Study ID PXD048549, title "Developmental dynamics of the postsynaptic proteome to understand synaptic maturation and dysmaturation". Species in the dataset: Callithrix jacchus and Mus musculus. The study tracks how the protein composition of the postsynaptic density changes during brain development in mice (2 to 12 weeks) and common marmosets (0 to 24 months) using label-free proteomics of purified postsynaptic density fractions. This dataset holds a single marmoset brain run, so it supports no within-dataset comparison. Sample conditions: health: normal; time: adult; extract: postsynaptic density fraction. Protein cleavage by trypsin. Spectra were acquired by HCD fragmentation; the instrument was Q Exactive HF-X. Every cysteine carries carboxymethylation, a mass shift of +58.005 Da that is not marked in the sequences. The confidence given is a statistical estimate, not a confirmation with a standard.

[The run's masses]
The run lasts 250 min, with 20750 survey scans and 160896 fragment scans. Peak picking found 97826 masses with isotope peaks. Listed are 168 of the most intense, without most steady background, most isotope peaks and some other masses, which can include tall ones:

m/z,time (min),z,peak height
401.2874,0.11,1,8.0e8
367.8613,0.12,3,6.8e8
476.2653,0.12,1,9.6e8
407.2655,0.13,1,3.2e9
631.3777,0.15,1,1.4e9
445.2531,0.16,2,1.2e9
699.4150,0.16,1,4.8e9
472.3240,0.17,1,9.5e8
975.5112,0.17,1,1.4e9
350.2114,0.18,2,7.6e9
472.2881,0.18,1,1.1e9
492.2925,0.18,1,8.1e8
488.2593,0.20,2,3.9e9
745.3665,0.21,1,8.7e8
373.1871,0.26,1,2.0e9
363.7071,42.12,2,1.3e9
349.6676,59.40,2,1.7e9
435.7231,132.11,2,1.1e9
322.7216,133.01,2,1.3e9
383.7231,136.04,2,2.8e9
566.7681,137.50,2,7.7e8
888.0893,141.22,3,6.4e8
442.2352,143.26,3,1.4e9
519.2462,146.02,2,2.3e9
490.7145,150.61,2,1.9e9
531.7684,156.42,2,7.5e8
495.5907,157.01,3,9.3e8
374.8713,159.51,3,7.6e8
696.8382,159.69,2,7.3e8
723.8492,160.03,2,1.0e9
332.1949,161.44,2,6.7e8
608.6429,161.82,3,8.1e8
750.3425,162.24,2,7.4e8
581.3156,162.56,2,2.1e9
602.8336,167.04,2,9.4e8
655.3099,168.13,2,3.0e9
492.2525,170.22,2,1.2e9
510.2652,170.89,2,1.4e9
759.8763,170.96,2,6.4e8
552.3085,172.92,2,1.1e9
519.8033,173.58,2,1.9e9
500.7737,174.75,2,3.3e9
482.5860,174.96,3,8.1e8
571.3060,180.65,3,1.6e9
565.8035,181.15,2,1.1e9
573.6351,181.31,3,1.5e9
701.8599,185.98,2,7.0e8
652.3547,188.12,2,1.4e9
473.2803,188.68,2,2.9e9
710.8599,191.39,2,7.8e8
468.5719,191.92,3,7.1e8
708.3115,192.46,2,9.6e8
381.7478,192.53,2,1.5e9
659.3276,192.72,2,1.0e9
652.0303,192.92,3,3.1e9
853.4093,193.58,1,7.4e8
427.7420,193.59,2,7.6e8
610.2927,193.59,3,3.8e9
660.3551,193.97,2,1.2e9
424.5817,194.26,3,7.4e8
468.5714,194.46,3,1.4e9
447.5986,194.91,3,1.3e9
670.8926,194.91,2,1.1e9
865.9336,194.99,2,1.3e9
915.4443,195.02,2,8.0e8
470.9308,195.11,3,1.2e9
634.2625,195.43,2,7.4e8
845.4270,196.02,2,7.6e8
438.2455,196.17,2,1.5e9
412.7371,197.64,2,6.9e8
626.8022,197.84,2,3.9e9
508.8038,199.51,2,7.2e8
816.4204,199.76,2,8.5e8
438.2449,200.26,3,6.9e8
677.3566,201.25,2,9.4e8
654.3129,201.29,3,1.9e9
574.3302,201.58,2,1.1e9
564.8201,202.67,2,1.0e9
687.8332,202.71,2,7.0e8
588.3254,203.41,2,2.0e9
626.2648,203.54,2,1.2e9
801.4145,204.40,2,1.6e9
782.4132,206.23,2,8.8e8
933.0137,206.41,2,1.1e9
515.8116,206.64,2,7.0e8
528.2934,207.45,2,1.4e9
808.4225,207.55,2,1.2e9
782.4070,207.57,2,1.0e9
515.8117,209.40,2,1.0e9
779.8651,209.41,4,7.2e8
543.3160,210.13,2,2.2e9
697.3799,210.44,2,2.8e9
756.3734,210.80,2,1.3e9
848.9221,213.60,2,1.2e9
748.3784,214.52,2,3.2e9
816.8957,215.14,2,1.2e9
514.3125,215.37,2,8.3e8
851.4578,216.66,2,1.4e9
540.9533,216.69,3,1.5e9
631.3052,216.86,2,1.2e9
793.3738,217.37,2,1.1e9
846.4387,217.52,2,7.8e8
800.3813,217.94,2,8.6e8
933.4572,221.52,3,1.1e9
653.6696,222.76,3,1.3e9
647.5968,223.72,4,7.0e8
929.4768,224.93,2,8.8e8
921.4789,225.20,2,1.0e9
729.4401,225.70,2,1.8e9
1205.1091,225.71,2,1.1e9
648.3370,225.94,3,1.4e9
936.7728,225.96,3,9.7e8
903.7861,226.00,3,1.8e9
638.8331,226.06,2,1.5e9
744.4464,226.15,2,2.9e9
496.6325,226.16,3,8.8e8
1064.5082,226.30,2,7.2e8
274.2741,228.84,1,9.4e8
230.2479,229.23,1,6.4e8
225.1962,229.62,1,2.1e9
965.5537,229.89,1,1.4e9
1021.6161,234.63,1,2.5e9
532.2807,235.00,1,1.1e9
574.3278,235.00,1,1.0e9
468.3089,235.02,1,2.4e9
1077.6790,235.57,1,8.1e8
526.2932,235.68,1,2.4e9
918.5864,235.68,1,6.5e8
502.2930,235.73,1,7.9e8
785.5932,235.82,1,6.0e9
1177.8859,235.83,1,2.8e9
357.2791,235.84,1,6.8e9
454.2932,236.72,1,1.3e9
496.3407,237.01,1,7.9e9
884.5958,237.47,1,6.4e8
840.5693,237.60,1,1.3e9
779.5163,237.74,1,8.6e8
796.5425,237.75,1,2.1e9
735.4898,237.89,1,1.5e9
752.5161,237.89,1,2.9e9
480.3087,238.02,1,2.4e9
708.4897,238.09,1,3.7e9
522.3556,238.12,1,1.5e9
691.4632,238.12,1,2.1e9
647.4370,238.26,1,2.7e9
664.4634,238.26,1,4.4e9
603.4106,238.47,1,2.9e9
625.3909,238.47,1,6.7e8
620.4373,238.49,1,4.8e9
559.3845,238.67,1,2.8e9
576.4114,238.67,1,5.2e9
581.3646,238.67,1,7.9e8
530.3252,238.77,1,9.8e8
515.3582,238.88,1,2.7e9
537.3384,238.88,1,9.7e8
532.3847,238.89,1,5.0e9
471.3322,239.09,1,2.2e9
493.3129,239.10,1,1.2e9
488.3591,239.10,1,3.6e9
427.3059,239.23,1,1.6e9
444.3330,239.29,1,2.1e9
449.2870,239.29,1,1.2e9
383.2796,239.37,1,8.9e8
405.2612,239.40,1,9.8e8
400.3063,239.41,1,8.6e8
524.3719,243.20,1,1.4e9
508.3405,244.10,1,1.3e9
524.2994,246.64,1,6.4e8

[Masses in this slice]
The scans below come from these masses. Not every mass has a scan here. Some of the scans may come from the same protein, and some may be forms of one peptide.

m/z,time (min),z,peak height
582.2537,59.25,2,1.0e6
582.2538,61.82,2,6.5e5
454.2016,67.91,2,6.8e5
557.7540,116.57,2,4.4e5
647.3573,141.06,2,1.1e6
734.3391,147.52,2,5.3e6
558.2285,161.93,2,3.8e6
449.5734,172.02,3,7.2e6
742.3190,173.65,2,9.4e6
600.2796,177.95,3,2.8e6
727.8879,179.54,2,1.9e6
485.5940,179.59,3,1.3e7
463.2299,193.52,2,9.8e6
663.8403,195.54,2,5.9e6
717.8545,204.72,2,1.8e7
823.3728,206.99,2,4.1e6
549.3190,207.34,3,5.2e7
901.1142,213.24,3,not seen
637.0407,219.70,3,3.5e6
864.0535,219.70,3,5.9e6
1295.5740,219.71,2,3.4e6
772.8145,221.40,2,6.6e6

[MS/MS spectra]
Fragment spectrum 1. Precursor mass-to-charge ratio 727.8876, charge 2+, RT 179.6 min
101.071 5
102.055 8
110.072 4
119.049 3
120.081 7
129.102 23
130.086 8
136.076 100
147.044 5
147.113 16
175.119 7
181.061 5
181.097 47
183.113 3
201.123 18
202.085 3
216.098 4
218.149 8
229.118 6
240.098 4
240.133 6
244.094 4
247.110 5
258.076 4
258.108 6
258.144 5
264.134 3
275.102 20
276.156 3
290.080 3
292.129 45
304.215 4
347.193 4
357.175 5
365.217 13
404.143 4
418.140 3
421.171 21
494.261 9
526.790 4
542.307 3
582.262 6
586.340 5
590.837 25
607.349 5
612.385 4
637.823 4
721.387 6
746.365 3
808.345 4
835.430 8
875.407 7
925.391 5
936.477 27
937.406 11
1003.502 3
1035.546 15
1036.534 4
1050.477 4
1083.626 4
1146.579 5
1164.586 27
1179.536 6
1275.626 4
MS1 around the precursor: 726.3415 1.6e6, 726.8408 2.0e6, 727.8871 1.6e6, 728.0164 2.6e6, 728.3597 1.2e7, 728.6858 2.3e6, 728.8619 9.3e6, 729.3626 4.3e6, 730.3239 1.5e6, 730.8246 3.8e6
Candidates, best first:
  ICPPSSLLPADRK (probable, 90%)
From: BTB/POZ domain-containing protein KCTD16 (KCTD16, U3EQT4)
Assigned peaks: 129.102 (y1-H2O), 130.086 (y1-NH3), 147.113 (y1), 247.110 (a2), 275.102 (b2), 542.307 (y10++), 586.340 (y5), 590.837 (y11++), 1083.626 (y10)
Another precursor seems to contribute: YQEVTNNLEFAK, 2+, precursor 728.36. Ions: 218.149 (y2), 292.129 (b2), 365.217 (y3), 421.171 (b3), 494.261 (y4), 721.387 (y6), 835.430 (y7), 936.477 (y8), 1035.546 (y9), 1164.586 (y10)

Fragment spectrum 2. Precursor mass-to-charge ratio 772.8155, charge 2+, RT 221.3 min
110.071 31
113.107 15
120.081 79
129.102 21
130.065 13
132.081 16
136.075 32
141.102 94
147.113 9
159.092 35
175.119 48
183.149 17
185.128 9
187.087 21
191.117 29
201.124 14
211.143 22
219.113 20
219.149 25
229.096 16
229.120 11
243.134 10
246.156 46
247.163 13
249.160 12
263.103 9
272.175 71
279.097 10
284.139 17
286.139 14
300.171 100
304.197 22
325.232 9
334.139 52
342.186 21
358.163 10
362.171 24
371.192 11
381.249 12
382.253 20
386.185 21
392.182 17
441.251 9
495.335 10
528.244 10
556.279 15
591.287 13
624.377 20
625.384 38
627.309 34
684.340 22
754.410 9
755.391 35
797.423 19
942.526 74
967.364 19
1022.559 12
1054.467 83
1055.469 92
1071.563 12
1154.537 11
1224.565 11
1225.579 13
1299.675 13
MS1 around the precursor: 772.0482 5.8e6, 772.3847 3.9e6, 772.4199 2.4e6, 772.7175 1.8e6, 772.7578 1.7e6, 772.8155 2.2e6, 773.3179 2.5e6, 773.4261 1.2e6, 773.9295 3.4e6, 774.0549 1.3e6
Candidates, best first:
  AFDMLSECGFHMV (uncertain, 50%)
  something unlisted (uncertain, 50%)
From: BTB/POZ domain-containing protein KCTD16 (KCTD16, U3EQT4), if the peptide is right
Assigned peaks: 110.071 (H immonium), 120.081 (F immonium), 191.117 (a2), 219.113 (b2), 334.139 (b3), 386.185 (y3), 967.364 (y8)

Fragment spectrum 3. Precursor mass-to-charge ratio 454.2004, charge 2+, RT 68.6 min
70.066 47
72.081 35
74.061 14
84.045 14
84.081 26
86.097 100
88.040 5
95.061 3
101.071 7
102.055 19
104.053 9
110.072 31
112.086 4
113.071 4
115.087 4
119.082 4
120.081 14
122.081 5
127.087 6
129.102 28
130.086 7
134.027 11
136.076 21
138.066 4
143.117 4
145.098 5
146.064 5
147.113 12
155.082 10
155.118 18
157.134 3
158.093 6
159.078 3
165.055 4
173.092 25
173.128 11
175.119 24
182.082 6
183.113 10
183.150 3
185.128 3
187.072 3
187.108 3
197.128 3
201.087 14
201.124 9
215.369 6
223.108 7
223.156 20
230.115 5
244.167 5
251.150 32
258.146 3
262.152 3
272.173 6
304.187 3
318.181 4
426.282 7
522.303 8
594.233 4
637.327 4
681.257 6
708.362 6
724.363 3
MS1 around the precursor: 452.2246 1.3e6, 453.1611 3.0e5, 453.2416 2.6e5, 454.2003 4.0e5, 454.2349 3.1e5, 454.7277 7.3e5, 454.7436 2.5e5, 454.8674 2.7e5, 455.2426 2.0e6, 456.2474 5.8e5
Candidates, best first:
  (ac)-ALSGNCSR (probable, 95%)
From: BTB/POZ domain-containing protein KCTD16 (KCTD16, U3EQT4)
Assigned peaks: 86.097 (L/I immonium), 112.086 (R-NH3 immonium), 158.093 (y1-NH3), 175.119 (y1), 262.152 (y2), 594.233 (y5), 681.257 (y6)

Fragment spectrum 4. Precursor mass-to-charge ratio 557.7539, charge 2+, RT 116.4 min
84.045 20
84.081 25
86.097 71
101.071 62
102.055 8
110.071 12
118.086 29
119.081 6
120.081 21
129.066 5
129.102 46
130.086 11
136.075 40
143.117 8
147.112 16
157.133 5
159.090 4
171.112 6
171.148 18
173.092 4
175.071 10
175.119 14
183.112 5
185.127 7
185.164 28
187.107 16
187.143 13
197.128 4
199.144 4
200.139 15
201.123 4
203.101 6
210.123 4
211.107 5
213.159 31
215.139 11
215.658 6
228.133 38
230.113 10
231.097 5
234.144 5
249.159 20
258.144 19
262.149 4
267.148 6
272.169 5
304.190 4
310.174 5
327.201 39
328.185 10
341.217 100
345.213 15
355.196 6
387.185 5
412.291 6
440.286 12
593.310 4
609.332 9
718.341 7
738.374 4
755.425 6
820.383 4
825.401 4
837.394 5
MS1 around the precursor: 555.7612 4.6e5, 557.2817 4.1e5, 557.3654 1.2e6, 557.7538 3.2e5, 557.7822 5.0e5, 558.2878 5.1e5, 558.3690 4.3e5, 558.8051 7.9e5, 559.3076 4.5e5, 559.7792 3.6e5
Candidates, best first:
  DSSSESFISR (probable, 90%)
From: Rabankyrin-5 (ANKFY1, U3DD70)
Assigned peaks: 84.045 (E-H2O immonium), 86.097 (L/I immonium), 102.055 (E immonium), 120.081 (F immonium), 175.071 (a2), 175.119 (y1), 262.149 (y2), 609.332 (y5), 738.374 (y6), 825.401 (y7)

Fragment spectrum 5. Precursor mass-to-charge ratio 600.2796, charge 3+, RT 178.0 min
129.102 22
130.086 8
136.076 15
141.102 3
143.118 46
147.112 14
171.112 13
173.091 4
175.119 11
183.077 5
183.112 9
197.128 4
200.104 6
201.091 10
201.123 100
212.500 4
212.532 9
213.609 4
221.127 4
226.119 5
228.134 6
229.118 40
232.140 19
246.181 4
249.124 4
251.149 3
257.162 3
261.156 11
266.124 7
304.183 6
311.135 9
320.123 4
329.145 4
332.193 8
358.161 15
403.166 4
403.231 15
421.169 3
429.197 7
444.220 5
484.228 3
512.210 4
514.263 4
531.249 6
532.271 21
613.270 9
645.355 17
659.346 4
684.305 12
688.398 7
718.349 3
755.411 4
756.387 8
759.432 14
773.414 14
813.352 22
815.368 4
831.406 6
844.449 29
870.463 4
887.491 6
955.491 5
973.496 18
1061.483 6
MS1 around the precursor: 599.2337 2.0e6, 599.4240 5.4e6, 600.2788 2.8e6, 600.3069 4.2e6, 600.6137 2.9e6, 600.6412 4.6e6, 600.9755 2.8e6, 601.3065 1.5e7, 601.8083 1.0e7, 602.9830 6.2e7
Candidates, best first:
  AVDGFTFTEGDKSPDGR (secure, 99%)
From: Neural cell adhesion molecule 2 (NCAM2, A0A5F4WH69)
Assigned peaks: 143.118 (a2), 171.112 (b2), 175.119 (y1), 213.609 (y4-H2O++), 232.140 (y2), 444.220 (y4), 531.249 (y5), 659.346 (y6), 1061.483 (y10)

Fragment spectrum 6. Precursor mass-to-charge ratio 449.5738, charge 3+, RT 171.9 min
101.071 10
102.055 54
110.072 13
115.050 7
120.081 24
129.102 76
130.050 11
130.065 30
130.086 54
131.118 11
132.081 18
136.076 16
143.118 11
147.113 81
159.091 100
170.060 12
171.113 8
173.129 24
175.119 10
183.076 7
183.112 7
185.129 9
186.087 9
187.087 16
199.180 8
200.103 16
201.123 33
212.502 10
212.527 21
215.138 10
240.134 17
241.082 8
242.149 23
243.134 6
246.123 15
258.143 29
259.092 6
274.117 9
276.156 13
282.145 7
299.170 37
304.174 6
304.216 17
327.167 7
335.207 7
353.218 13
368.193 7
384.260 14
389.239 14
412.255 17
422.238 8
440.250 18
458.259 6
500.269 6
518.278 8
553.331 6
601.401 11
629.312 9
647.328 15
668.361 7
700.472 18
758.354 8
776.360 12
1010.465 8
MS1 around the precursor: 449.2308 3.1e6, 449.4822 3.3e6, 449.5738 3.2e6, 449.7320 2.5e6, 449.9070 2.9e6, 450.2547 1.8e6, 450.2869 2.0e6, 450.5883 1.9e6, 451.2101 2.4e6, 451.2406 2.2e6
Candidates, best first:
  EKLSIEEELEK (secure, 99%)
From: BTB/POZ domain-containing protein KCTD16 (KCTD16, U3EQT4)
Assigned peaks: 102.055 (a1), 129.102 (y1-H2O), 130.086 (y1-NH3), 147.113 (y1), 240.134 (b2-H2O), 258.143 (b2), 276.156 (y2), 353.218 (b3-H2O), 389.239 (y3), 440.250 (b4-H2O), 458.259 (b4), 500.269 (y4-H2O), 518.278 (y4), 553.331 (b5-H2O), 629.312 (y5-H2O), 647.328 (y5), 758.354 (y6-H2O), 776.360 (y6)

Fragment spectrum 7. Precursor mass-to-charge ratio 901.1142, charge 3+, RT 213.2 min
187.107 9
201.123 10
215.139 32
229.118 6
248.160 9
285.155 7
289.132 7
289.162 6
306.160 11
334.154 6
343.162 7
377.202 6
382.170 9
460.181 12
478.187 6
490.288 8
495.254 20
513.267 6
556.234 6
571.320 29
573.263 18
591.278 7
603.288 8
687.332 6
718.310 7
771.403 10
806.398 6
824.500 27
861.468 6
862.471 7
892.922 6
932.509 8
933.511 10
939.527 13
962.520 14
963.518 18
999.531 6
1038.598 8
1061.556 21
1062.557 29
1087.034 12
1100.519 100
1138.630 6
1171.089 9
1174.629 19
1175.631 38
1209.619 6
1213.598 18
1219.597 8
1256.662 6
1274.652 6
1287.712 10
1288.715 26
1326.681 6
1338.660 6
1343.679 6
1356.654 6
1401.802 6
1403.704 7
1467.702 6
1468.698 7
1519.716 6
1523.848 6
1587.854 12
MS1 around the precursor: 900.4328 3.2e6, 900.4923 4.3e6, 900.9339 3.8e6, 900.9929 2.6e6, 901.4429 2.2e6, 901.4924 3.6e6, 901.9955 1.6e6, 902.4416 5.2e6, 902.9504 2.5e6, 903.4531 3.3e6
Candidates, best first:
  VSSSPAPAVSWLYHNAEVTTISDNR (probable, 90%)
From: Neural cell adhesion molecule 2 (NCAM2, A0A5F4WH69)
Assigned peaks: 187.107 (b2), 289.162 (y2), 343.162 (b4-H2O), 687.332 (y6-H2O), 806.398 (y7), 1087.034 (y19++), 1171.089 (y21++), 1219.597 (y11), 1338.660 (y12-H2O), 1356.654 (y12), 1519.716 (y13)
Another precursor seems to contribute: EVGNLLLENSQLLETK, 2+, precursor 900.49. Ions: 229.118 (b2), 248.160 (y2), 377.202 (y3), 490.288 (y4), 513.267 (b5), 932.509 (y8), 1061.556 (y9), 1174.629 (y10), 1287.712 (y11)

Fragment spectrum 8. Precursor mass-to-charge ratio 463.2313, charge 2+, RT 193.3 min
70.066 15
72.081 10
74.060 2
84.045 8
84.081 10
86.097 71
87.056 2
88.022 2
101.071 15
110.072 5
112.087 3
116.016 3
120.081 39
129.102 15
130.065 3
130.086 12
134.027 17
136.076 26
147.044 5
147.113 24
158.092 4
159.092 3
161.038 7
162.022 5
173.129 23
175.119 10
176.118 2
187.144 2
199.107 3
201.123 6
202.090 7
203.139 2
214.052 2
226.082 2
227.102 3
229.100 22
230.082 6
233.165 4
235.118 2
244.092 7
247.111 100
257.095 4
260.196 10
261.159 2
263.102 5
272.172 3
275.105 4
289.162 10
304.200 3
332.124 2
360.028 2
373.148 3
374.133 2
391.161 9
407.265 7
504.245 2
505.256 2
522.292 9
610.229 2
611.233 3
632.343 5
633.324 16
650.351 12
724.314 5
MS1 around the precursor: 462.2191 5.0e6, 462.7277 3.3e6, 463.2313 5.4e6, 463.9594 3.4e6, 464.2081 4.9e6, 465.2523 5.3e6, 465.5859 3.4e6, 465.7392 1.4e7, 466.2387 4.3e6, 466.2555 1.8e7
Candidates, best first:
  CIQDFLK as its M+1 isotope (secure, 99%)
From: BTB/POZ domain-containing protein KCTD16 (KCTD16, U3EQT4)
Assigned peaks: 84.045 (Q-NH3 immonium), 84.081 (K-NH3 immonium), 86.097 (L/I immonium), 101.071 (Q immonium), 120.081 (F immonium), 129.102 (y1-H2O), 130.086 (y1-NH3), 134.027 (a1), 147.113 (y1), 233.165 (int. FL-CO), 244.092 (int. QD), 247.111 (a2), 257.095 (b2-H2O), 260.196 (y2), 261.159 (int. FL), 263.102 (int. DF), 275.105 (b2), 391.161 (int. QDF), 407.265 (y3), 504.245 (int. IQDF), 522.292 (y4), 632.343 (y5-H2O), 633.324 (y5-NH3), 650.351 (y5)

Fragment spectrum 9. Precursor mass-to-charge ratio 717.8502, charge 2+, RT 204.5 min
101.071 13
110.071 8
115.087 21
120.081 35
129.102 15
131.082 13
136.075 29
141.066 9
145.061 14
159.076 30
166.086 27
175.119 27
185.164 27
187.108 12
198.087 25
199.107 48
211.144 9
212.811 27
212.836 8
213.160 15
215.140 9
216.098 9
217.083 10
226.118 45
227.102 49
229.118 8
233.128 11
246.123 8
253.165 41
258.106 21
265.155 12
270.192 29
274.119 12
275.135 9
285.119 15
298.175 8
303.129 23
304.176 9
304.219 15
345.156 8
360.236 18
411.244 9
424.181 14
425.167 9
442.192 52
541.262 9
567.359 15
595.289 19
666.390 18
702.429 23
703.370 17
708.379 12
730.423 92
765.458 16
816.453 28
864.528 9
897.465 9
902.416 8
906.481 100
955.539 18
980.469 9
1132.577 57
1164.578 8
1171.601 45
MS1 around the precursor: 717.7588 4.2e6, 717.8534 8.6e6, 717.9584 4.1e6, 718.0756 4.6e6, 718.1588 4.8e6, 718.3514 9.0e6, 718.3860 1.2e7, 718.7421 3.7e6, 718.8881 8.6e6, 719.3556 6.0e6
Candidates, best first:
  ASGSPEPTISWFR (probable, 90%)
From: Neural cell adhesion molecule 2 (NCAM2, A0A5F4WH69)
Assigned peaks: 120.081 (F immonium), 131.082 (a2), 141.066 (b2-H2O), 159.076 (b2), 175.119 (y1), 198.087 (b3-H2O), 216.098 (b3), 275.135 (a4), 285.119 (b4-H2O), 303.129 (b4), 304.176 (y2-H2O), 708.379 (y5), 906.481 (y7), 1132.577 (y9)

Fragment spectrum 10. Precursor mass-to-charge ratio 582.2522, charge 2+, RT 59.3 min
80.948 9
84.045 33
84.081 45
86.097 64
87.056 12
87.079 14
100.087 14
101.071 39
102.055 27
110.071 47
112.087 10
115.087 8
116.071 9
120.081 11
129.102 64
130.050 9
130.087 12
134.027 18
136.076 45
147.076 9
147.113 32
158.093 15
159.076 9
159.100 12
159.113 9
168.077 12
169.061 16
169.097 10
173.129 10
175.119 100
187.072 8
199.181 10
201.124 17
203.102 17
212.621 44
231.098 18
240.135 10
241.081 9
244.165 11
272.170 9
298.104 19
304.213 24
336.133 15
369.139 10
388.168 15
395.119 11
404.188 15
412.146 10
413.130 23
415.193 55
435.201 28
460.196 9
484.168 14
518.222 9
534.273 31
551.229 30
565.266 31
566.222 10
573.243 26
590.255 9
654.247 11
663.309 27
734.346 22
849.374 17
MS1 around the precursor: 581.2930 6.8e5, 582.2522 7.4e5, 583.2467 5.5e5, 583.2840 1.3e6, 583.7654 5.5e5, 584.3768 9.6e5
Candidates, best first:
  QGEDAEVVCR (secure, 99%)
From: Neural cell adhesion molecule 2 (NCAM2, A0A5F4WH69)
Assigned peaks: 84.045 (E-H2O immonium), 101.071 (a1), 102.055 (E immonium), 112.087 (R-NH3 immonium), 158.093 (a2), 168.077 (b2-H2O), 169.061 (b2-NH3), 175.119 (y1), 298.104 (b3-NH3), 336.133 (y2), 412.146 (b4-H2O), 413.130 (b4-NH3), 435.201 (y3), 484.168 (b5-NH3), 518.222 (y9++), 534.273 (y4), 573.243 (p-H2O++), 663.309 (y5), 734.346 (y6), 849.374 (y7)

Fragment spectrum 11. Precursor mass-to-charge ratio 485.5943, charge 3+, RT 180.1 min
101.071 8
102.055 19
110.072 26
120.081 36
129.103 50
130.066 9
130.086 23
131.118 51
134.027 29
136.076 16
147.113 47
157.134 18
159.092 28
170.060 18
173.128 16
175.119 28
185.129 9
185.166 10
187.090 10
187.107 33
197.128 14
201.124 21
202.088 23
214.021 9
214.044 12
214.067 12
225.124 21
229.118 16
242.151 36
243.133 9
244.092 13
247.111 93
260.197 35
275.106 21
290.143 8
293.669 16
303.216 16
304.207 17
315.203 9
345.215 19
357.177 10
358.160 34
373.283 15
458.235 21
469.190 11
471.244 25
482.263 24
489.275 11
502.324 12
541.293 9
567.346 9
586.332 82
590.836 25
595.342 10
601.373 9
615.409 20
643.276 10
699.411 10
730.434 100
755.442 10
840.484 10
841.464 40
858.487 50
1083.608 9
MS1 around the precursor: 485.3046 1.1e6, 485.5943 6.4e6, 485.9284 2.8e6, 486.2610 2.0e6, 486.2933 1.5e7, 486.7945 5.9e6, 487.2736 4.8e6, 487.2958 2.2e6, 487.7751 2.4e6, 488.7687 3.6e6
The same neutral mass as scan 1, at another charge. The peaks in common include scan 1's b2, y1, y5, y10 and y11++.
Candidates, best first:
  ICPPSSLLPADRK (secure, 99%)
From: BTB/POZ domain-containing protein KCTD16 (KCTD16, U3EQT4)
Assigned peaks: 129.103 (y1-H2O), 130.086 (y1-NH3), 147.113 (y1), 247.111 (a2), 275.106 (b2), 293.669 (y5++), 303.216 (y2), 482.263 (int. PPSSL), 489.275 (y4), 586.332 (y5), 590.836 (y11++), 595.342 (int. PPSSLL), 643.276 (b6), 699.411 (y6), 1083.608 (y10)
Another precursor seems to contribute: IQDIEILK, 2+, precursor 486.29. Ions: 242.151 (b2), 260.197 (y2), 357.177 (b3), 373.283 (y3), 502.324 (y4), 615.409 (y5), 730.434 (y6)

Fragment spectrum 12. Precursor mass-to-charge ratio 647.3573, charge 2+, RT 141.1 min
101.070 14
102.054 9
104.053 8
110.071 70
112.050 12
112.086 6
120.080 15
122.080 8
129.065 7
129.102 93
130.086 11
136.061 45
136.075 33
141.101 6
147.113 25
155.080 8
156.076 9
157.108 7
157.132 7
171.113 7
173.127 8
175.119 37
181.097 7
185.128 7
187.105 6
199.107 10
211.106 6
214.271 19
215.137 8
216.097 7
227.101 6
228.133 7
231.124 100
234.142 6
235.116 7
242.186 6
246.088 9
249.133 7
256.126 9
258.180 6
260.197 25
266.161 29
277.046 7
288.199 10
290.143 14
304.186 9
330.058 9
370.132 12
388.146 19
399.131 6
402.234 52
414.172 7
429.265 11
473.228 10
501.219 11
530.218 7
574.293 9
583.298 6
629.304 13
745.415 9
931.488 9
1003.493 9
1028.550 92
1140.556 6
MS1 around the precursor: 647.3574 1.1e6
Candidates, best first:
  KHPWQSELLR (secure, 99%)
From: BTB/POZ domain-containing protein KCTD16 (KCTD16, U3EQT4)
Assigned peaks: 101.070 (Q immonium), 102.054 (E immonium), 110.071 (H immonium), 112.086 (R-NH3 immonium), 157.108 (y1-H2O), 175.119 (y1), 249.133 (b2-NH3), 266.161 (b2), 288.199 (y2), 574.293 (y9-H2O++), 583.298 (y9++), 745.415 (y6), 931.488 (y7), 1028.550 (y8)

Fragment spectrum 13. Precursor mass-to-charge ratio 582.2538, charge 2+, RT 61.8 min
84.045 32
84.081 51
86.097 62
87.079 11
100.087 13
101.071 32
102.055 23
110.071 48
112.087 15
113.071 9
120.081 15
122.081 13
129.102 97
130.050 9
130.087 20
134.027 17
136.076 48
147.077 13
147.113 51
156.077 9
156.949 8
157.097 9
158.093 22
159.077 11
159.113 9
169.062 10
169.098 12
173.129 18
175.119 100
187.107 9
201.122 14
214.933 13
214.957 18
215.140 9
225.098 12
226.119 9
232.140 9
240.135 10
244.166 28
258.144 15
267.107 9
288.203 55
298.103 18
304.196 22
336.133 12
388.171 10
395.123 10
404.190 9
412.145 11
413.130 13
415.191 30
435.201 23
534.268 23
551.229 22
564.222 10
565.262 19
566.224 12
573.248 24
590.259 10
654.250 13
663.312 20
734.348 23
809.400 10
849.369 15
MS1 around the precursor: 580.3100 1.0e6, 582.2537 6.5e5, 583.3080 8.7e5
The same precursor as scan 10, but 3 min later. Shared peaks include scan 10's y1, y2, y3, y4, y5, y6 and y7.
Candidates, best first:
  QGEDAEVVCR (secure, 99%)
From: Neural cell adhesion molecule 2 (NCAM2, A0A5F4WH69)
Assigned peaks: 84.045 (E-H2O immonium), 101.071 (a1), 102.055 (E immonium), 112.087 (R-NH3 immonium), 158.093 (a2), 169.062 (b2-NH3), 175.119 (y1), 298.103 (b3-NH3), 336.133 (y2), 412.145 (b4-H2O), 413.130 (b4-NH3), 435.201 (y3), 534.268 (y4), 573.248 (p-H2O++), 663.312 (y5), 734.348 (y6), 849.369 (y7)

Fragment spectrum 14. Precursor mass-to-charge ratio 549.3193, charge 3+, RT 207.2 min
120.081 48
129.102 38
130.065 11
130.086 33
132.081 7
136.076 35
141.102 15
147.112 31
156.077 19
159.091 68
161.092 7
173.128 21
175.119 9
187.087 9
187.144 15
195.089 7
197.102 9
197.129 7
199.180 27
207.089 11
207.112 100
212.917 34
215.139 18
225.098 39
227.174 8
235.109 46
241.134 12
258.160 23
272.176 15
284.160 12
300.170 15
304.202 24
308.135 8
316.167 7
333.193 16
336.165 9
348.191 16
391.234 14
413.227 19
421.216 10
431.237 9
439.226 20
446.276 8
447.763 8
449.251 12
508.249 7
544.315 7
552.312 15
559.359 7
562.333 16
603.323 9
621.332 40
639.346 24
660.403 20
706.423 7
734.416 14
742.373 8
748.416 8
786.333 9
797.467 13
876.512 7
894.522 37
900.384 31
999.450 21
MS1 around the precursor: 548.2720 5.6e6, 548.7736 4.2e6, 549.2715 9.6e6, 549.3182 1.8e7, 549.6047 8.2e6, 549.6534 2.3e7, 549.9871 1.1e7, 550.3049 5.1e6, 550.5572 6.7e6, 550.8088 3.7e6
Candidates, best first:
  HSTLISIPHTLLWK (secure, 99%)
From: BTB/POZ domain-containing protein KCTD16 (KCTD16, U3EQT4)
Assigned peaks: 129.102 (y1-H2O), 130.086 (y1-NH3), 147.112 (y1), 159.091 (W immonium), 197.102 (a2), 207.089 (b2-H2O), 225.098 (b2), 308.135 (b3-H2O), 316.167 (y2-NH3), 333.193 (y2), 336.165 (int. PHT), 421.216 (b4-H2O), 439.226 (b4), 446.276 (y3), 447.763 (y7++), 449.251 (int. IPHT), 552.312 (b5), 559.359 (y4), 562.333 (int. PHTLL), 621.332 (b6-H2O), 639.346 (b6), 660.403 (y5), 734.416 (b7-H2O), 748.416 (int. PHTLLW), 797.467 (y6), 876.512 (y7-H2O), 894.522 (y7)
Another precursor seems to contribute: SFLIWVNEEDHTR, 3+, precursor 549.27. Ions: 175.119 (y1), 235.109 (b2), 348.191 (b3), 413.227 (y3), 786.333 (y6), 900.384 (y7), 999.450 (y8)

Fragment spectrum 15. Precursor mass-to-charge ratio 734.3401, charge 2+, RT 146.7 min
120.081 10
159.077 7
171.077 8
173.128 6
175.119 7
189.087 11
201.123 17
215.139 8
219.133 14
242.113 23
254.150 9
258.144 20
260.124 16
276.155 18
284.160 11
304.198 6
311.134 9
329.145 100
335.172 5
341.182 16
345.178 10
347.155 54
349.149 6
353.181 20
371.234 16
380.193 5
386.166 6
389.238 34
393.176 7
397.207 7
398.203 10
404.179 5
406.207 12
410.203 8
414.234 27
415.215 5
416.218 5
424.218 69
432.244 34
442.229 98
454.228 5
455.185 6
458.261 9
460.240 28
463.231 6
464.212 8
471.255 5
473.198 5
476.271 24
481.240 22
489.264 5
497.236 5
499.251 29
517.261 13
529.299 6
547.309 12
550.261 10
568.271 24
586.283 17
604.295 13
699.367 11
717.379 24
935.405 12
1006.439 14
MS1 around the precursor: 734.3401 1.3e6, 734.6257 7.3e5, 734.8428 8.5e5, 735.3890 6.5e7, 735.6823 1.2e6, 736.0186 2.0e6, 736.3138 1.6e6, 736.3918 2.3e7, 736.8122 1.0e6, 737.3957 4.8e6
Candidates, best first: unassigned

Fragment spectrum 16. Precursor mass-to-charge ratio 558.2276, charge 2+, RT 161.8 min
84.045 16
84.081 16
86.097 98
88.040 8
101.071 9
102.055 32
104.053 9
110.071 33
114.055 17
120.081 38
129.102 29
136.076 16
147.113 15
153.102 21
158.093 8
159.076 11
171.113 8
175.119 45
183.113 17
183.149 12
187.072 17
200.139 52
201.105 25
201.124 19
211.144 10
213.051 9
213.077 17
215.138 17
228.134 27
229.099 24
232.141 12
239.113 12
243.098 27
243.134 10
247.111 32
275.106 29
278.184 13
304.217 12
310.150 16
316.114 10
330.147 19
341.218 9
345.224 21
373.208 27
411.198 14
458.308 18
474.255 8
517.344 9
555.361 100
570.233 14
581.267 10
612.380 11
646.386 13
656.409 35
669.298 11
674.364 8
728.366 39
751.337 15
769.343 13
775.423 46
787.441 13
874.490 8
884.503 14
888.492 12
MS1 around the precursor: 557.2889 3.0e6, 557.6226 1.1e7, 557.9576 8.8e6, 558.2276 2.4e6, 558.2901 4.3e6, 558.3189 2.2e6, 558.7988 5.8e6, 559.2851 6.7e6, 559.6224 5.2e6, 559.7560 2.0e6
Candidates, best first:
  GEEMVFSCR (probable, 90%)
From: Neural cell adhesion molecule 2 (NCAM2, A0A5F4WH69)
Assigned peaks: 84.045 (E-H2O immonium), 102.055 (E immonium), 104.053 (M immonium), 120.081 (F immonium), 158.093 (y1-NH3), 159.076 (a2), 175.119 (y1), 187.072 (b2), 316.114 (b3), 570.233 (y4), 669.298 (y5)
Another precursor seems to contribute: ATHTTSSTPMTPLLGR, 3+, precursor 557.62. Ions: 232.141 (y2), 310.150 (b3), 345.224 (y3), 411.198 (b4), 458.308 (y4), 555.361 (y5), 656.409 (y6), 884.503 (y8)

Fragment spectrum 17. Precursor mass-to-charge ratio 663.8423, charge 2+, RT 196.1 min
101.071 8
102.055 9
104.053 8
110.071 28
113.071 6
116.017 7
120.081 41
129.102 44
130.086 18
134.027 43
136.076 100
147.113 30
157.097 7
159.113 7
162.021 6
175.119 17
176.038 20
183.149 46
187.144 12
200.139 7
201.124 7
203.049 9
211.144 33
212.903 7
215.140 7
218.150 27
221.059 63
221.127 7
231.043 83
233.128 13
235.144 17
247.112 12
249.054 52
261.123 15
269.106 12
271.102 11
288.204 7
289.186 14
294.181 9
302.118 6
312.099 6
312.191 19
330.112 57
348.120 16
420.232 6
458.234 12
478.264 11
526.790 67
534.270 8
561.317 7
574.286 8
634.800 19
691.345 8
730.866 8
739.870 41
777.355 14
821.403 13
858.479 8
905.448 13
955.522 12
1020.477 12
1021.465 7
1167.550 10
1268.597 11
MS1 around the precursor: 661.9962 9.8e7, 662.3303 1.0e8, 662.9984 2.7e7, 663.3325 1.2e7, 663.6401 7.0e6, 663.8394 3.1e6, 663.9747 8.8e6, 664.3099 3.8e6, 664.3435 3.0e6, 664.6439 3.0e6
Against scan 1, the neutral mass is about 128.09 Da lighter. Moved by the same mass, divided by the ion's charge: that scan's y10 to 955.522 (y9 here), y10++ to 478.264 (y9++ here), y11++ to 526.790 (y10++ here).
Candidates, best first:
  ICPPSSLLPADR (probable, 90%)
From: BTB/POZ domain-containing protein KCTD16 (KCTD16, U3EQT4)
Assigned peaks: 175.119 (y1), 247.112 (a2), 458.234 (y4), 478.264 (y9++), 526.790 (y10++), 955.522 (y9)
Another precursor seems to contribute: CSVYPLTFDKNENMAAK, 3+, precursor 663.64. Ions: 147.113 (y1), 218.150 (y2), 249.054 (b2), 289.186 (y3), 348.120 (b3), 534.270 (y5), 777.355 (y7), 905.448 (y8), 1020.477 (y9), 1167.550 (y10), 1268.597 (y11)

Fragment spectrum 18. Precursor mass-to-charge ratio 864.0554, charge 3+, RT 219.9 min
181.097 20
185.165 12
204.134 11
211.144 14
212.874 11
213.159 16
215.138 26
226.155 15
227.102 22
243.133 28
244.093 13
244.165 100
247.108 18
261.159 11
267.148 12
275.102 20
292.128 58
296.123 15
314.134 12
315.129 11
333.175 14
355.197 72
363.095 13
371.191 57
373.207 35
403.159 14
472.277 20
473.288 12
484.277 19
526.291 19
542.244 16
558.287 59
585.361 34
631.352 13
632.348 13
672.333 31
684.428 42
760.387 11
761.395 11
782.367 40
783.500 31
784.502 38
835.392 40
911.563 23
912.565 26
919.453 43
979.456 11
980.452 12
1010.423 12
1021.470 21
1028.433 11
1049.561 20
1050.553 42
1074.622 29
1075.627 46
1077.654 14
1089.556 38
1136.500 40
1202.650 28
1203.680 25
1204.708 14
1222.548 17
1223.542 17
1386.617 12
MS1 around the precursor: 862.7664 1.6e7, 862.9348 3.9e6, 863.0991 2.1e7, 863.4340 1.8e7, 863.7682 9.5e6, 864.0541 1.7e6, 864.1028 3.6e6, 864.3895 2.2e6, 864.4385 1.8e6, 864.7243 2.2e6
Candidates, best first:
  FFTCTAIGEPESIDWYNPQGEK (probable, 90%)
From: Neural cell adhesion molecule 2 (NCAM2, A0A5F4WH69)
Assigned peaks: 267.148 (a2), 333.175 (y3), 558.287 (y5), 672.333 (y6), 835.392 (y7), 1010.423 (b9-H2O), 1021.470 (y8), 1028.433 (b9), 1136.500 (y9)
Another precursor seems to contribute: LEQLFEM(ox)ADQYQYQVVLVEPK, 3+, precursor 862.76. Ions: 243.133 (b2), 244.165 (y2), 371.191 (b3), 373.207 (y3), 472.277 (y4), 484.277 (b4), 585.361 (y5), 684.428 (y6), 760.387 (b6), 783.500 (y7), 1074.622 (y9)

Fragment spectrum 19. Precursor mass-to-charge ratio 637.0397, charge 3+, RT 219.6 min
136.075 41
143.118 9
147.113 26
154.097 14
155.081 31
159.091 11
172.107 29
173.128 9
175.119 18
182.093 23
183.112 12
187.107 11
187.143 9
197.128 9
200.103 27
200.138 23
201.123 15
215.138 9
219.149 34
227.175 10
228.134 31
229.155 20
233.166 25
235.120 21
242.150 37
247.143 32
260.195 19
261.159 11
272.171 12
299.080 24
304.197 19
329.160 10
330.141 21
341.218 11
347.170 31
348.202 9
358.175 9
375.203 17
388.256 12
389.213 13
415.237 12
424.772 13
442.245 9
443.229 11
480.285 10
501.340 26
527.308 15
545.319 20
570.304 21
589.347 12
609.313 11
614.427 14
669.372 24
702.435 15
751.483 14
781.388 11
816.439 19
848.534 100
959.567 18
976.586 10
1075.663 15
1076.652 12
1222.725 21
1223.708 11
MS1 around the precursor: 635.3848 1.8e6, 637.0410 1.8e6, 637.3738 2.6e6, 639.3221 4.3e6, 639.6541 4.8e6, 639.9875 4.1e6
Candidates, best first:
  QAFLQVFVQPHILQLK (uncertain, 50%)
  QAFLQVFVQPHIIQLK (uncertain, 50%)
Mass alone cannot separate the I and L versions.
From: Neural cell adhesion molecule 2 (NCAM2, A0A5F4WH69)
Assigned peaks for the first candidate: 147.113 (y1), 172.107 (a2), 182.093 (b2-H2O), 200.103 (b2), 200.138 (int. QV-CO), 219.149 (int. VF-CO), 227.175 (int. IL), 228.134 (int. QV), 233.166 (int. FL-CO), 235.120 (int. PH), 242.150 (int. LQ), 247.143 (int. VF), 260.195 (y2), 261.159 (int. FL), 329.160 (b3-H2O), 330.141 (b3-NH3), 341.218 (int. LQV), 347.170 (b3), 348.202 (int. PHI), 375.203 (int. QVF), 388.256 (y3), 424.772 (y7++), 442.245 (b4-H2O), 443.229 (b4-NH3), 480.285 (y8-NH3++), 501.340 (y4), 570.304 (b5-H2O), 589.347 (int. PHILQ), 614.427 (y5), 669.372 (b6-H2O), 751.483 (y6), 816.439 (b7-H2O), 848.534 (y7), 959.567 (y8-NH3), 976.586 (y8), 1075.663 (y9), 1222.725 (y10)

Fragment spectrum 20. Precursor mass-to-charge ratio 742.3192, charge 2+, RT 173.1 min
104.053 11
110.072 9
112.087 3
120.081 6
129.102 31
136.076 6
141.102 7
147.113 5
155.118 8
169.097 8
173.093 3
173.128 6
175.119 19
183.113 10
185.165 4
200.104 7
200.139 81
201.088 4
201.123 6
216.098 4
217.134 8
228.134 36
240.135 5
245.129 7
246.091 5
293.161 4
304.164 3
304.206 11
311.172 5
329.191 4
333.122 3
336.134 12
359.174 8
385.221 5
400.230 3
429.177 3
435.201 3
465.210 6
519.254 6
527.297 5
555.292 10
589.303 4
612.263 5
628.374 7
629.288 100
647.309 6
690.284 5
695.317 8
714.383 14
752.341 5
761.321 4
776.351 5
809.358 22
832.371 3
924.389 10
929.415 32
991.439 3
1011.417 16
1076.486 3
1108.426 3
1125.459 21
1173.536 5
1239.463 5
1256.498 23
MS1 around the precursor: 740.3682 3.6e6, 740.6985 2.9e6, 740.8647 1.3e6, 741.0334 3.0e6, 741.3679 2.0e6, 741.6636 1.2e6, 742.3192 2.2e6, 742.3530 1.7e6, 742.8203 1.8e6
Candidates, best first:
  NIMNSDGGPYVCR (secure, 99%)
From: Neural cell adhesion molecule 2 (NCAM2, A0A5F4WH69)
Assigned peaks: 104.053 (M immonium), 112.087 (R-NH3 immonium), 136.076 (Y immonium), 175.119 (y1), 200.139 (a2), 228.134 (b2), 246.091 (int. MN), 333.122 (int. MNS), 336.134 (y2), 359.174 (b3), 435.201 (y3), 695.317 (y5), 752.341 (y6), 809.358 (y7), 924.389 (y8), 1011.417 (y9), 1108.426 (y10-NH3), 1125.459 (y10), 1256.498 (y11)

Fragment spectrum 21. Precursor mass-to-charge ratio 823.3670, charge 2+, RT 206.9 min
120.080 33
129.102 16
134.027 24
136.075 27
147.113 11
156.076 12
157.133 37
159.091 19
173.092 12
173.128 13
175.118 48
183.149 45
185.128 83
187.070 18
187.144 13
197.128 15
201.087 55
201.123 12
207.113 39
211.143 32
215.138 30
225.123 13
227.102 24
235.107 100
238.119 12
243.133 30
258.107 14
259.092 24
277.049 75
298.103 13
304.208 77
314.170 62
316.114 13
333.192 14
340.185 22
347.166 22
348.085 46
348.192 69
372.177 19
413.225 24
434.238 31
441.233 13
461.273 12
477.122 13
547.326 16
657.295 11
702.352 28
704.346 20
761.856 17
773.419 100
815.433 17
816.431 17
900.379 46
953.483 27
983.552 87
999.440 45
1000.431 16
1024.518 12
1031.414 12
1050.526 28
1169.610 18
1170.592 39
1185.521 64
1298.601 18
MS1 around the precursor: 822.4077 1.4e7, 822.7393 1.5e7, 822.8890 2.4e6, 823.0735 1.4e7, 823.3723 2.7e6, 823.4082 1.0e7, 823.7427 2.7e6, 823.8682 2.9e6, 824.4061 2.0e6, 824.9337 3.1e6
Candidates, best first:
  CDAEGEPIPEITWK (probable, 90%)
From: Neural cell adhesion molecule 2 (NCAM2, A0A5F4WH69)
Assigned peaks: 129.102 (y1-H2O), 134.027 (a1), 147.113 (y1), 159.091 (W immonium), 258.107 (int. AEG), 277.049 (b2), 298.103 (int. DAE-H2O), 316.114 (int. DAE), 333.192 (y2), 340.185 (int. EPI), 348.085 (b3), 434.238 (y3), 441.233 (int. PEIT), 477.122 (b4), 547.326 (y4), 773.419 (y6), 983.552 (y8), 1169.610 (y10)

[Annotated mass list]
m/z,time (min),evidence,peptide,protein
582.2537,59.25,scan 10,QGEDAEVVCR,NCAM2
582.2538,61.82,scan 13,QGEDAEVVCR,NCAM2
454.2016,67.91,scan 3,(ac)-ALSGNCSR,KCTD16
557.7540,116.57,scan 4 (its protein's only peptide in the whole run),DSSSESFISR,ANKFY1 (rests on one peptide)
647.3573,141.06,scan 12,KHPWQSELLR,KCTD16
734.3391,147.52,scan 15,unlabelled,-
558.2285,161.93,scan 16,GEEMVFSCR,NCAM2
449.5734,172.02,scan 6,EKLSIEEELEK,KCTD16
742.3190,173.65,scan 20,NIMNSDGGPYVCR,NCAM2
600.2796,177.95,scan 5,AVDGFTFTEGDKSPDGR,NCAM2
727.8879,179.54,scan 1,ICPPSSLLPADRK,KCTD16
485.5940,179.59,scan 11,ICPPSSLLPADRK,KCTD16
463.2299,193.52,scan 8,CIQDFLK as its M+1 isotope,KCTD16
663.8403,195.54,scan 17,ICPPSSLLPADR,KCTD16
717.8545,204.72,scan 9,ASGSPEPTISWFR,NCAM2
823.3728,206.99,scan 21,CDAEGEPIPEITWK,NCAM2
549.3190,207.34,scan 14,HSTLISIPHTLLWK,KCTD16
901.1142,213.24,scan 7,VSSSPAPAVSWLYHNAEVTTISDNR,NCAM2
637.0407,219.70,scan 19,QAFLQVFVQPHILQLK (I or L uncertain),NCAM2
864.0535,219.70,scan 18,FFTCTAIGEPESIDWYNPQGEK,NCAM2
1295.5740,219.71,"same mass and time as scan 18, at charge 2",FFTCTAIGEPESIDWYNPQGEK,NCAM2
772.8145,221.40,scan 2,AFDMLSECGFHMV (only a guess),"KCTD16, if the peptide is right"

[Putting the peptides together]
- Scans 1, 3, 6, 8, 11, 12, 14 and 17: 7 peptides of BTB/POZ domain-containing protein KCTD16 (KCTD16, U3EQT4). These scans cover residues 2-9, 40-53, 150-162, 387-404 and 415-424 of its 428 residues. Scan 2 may belong here too.
- Scans 5, 7, 9, 10, 13, 16, 18, 19, 20 and 21: 9 peptides of Neural cell adhesion molecule 2 (NCAM2, A0A5F4WH69). These scans cover residues 57-78, 146-180, 243-264, 288-300, 311-326, 340-353 and 355-371 of its 855 residues.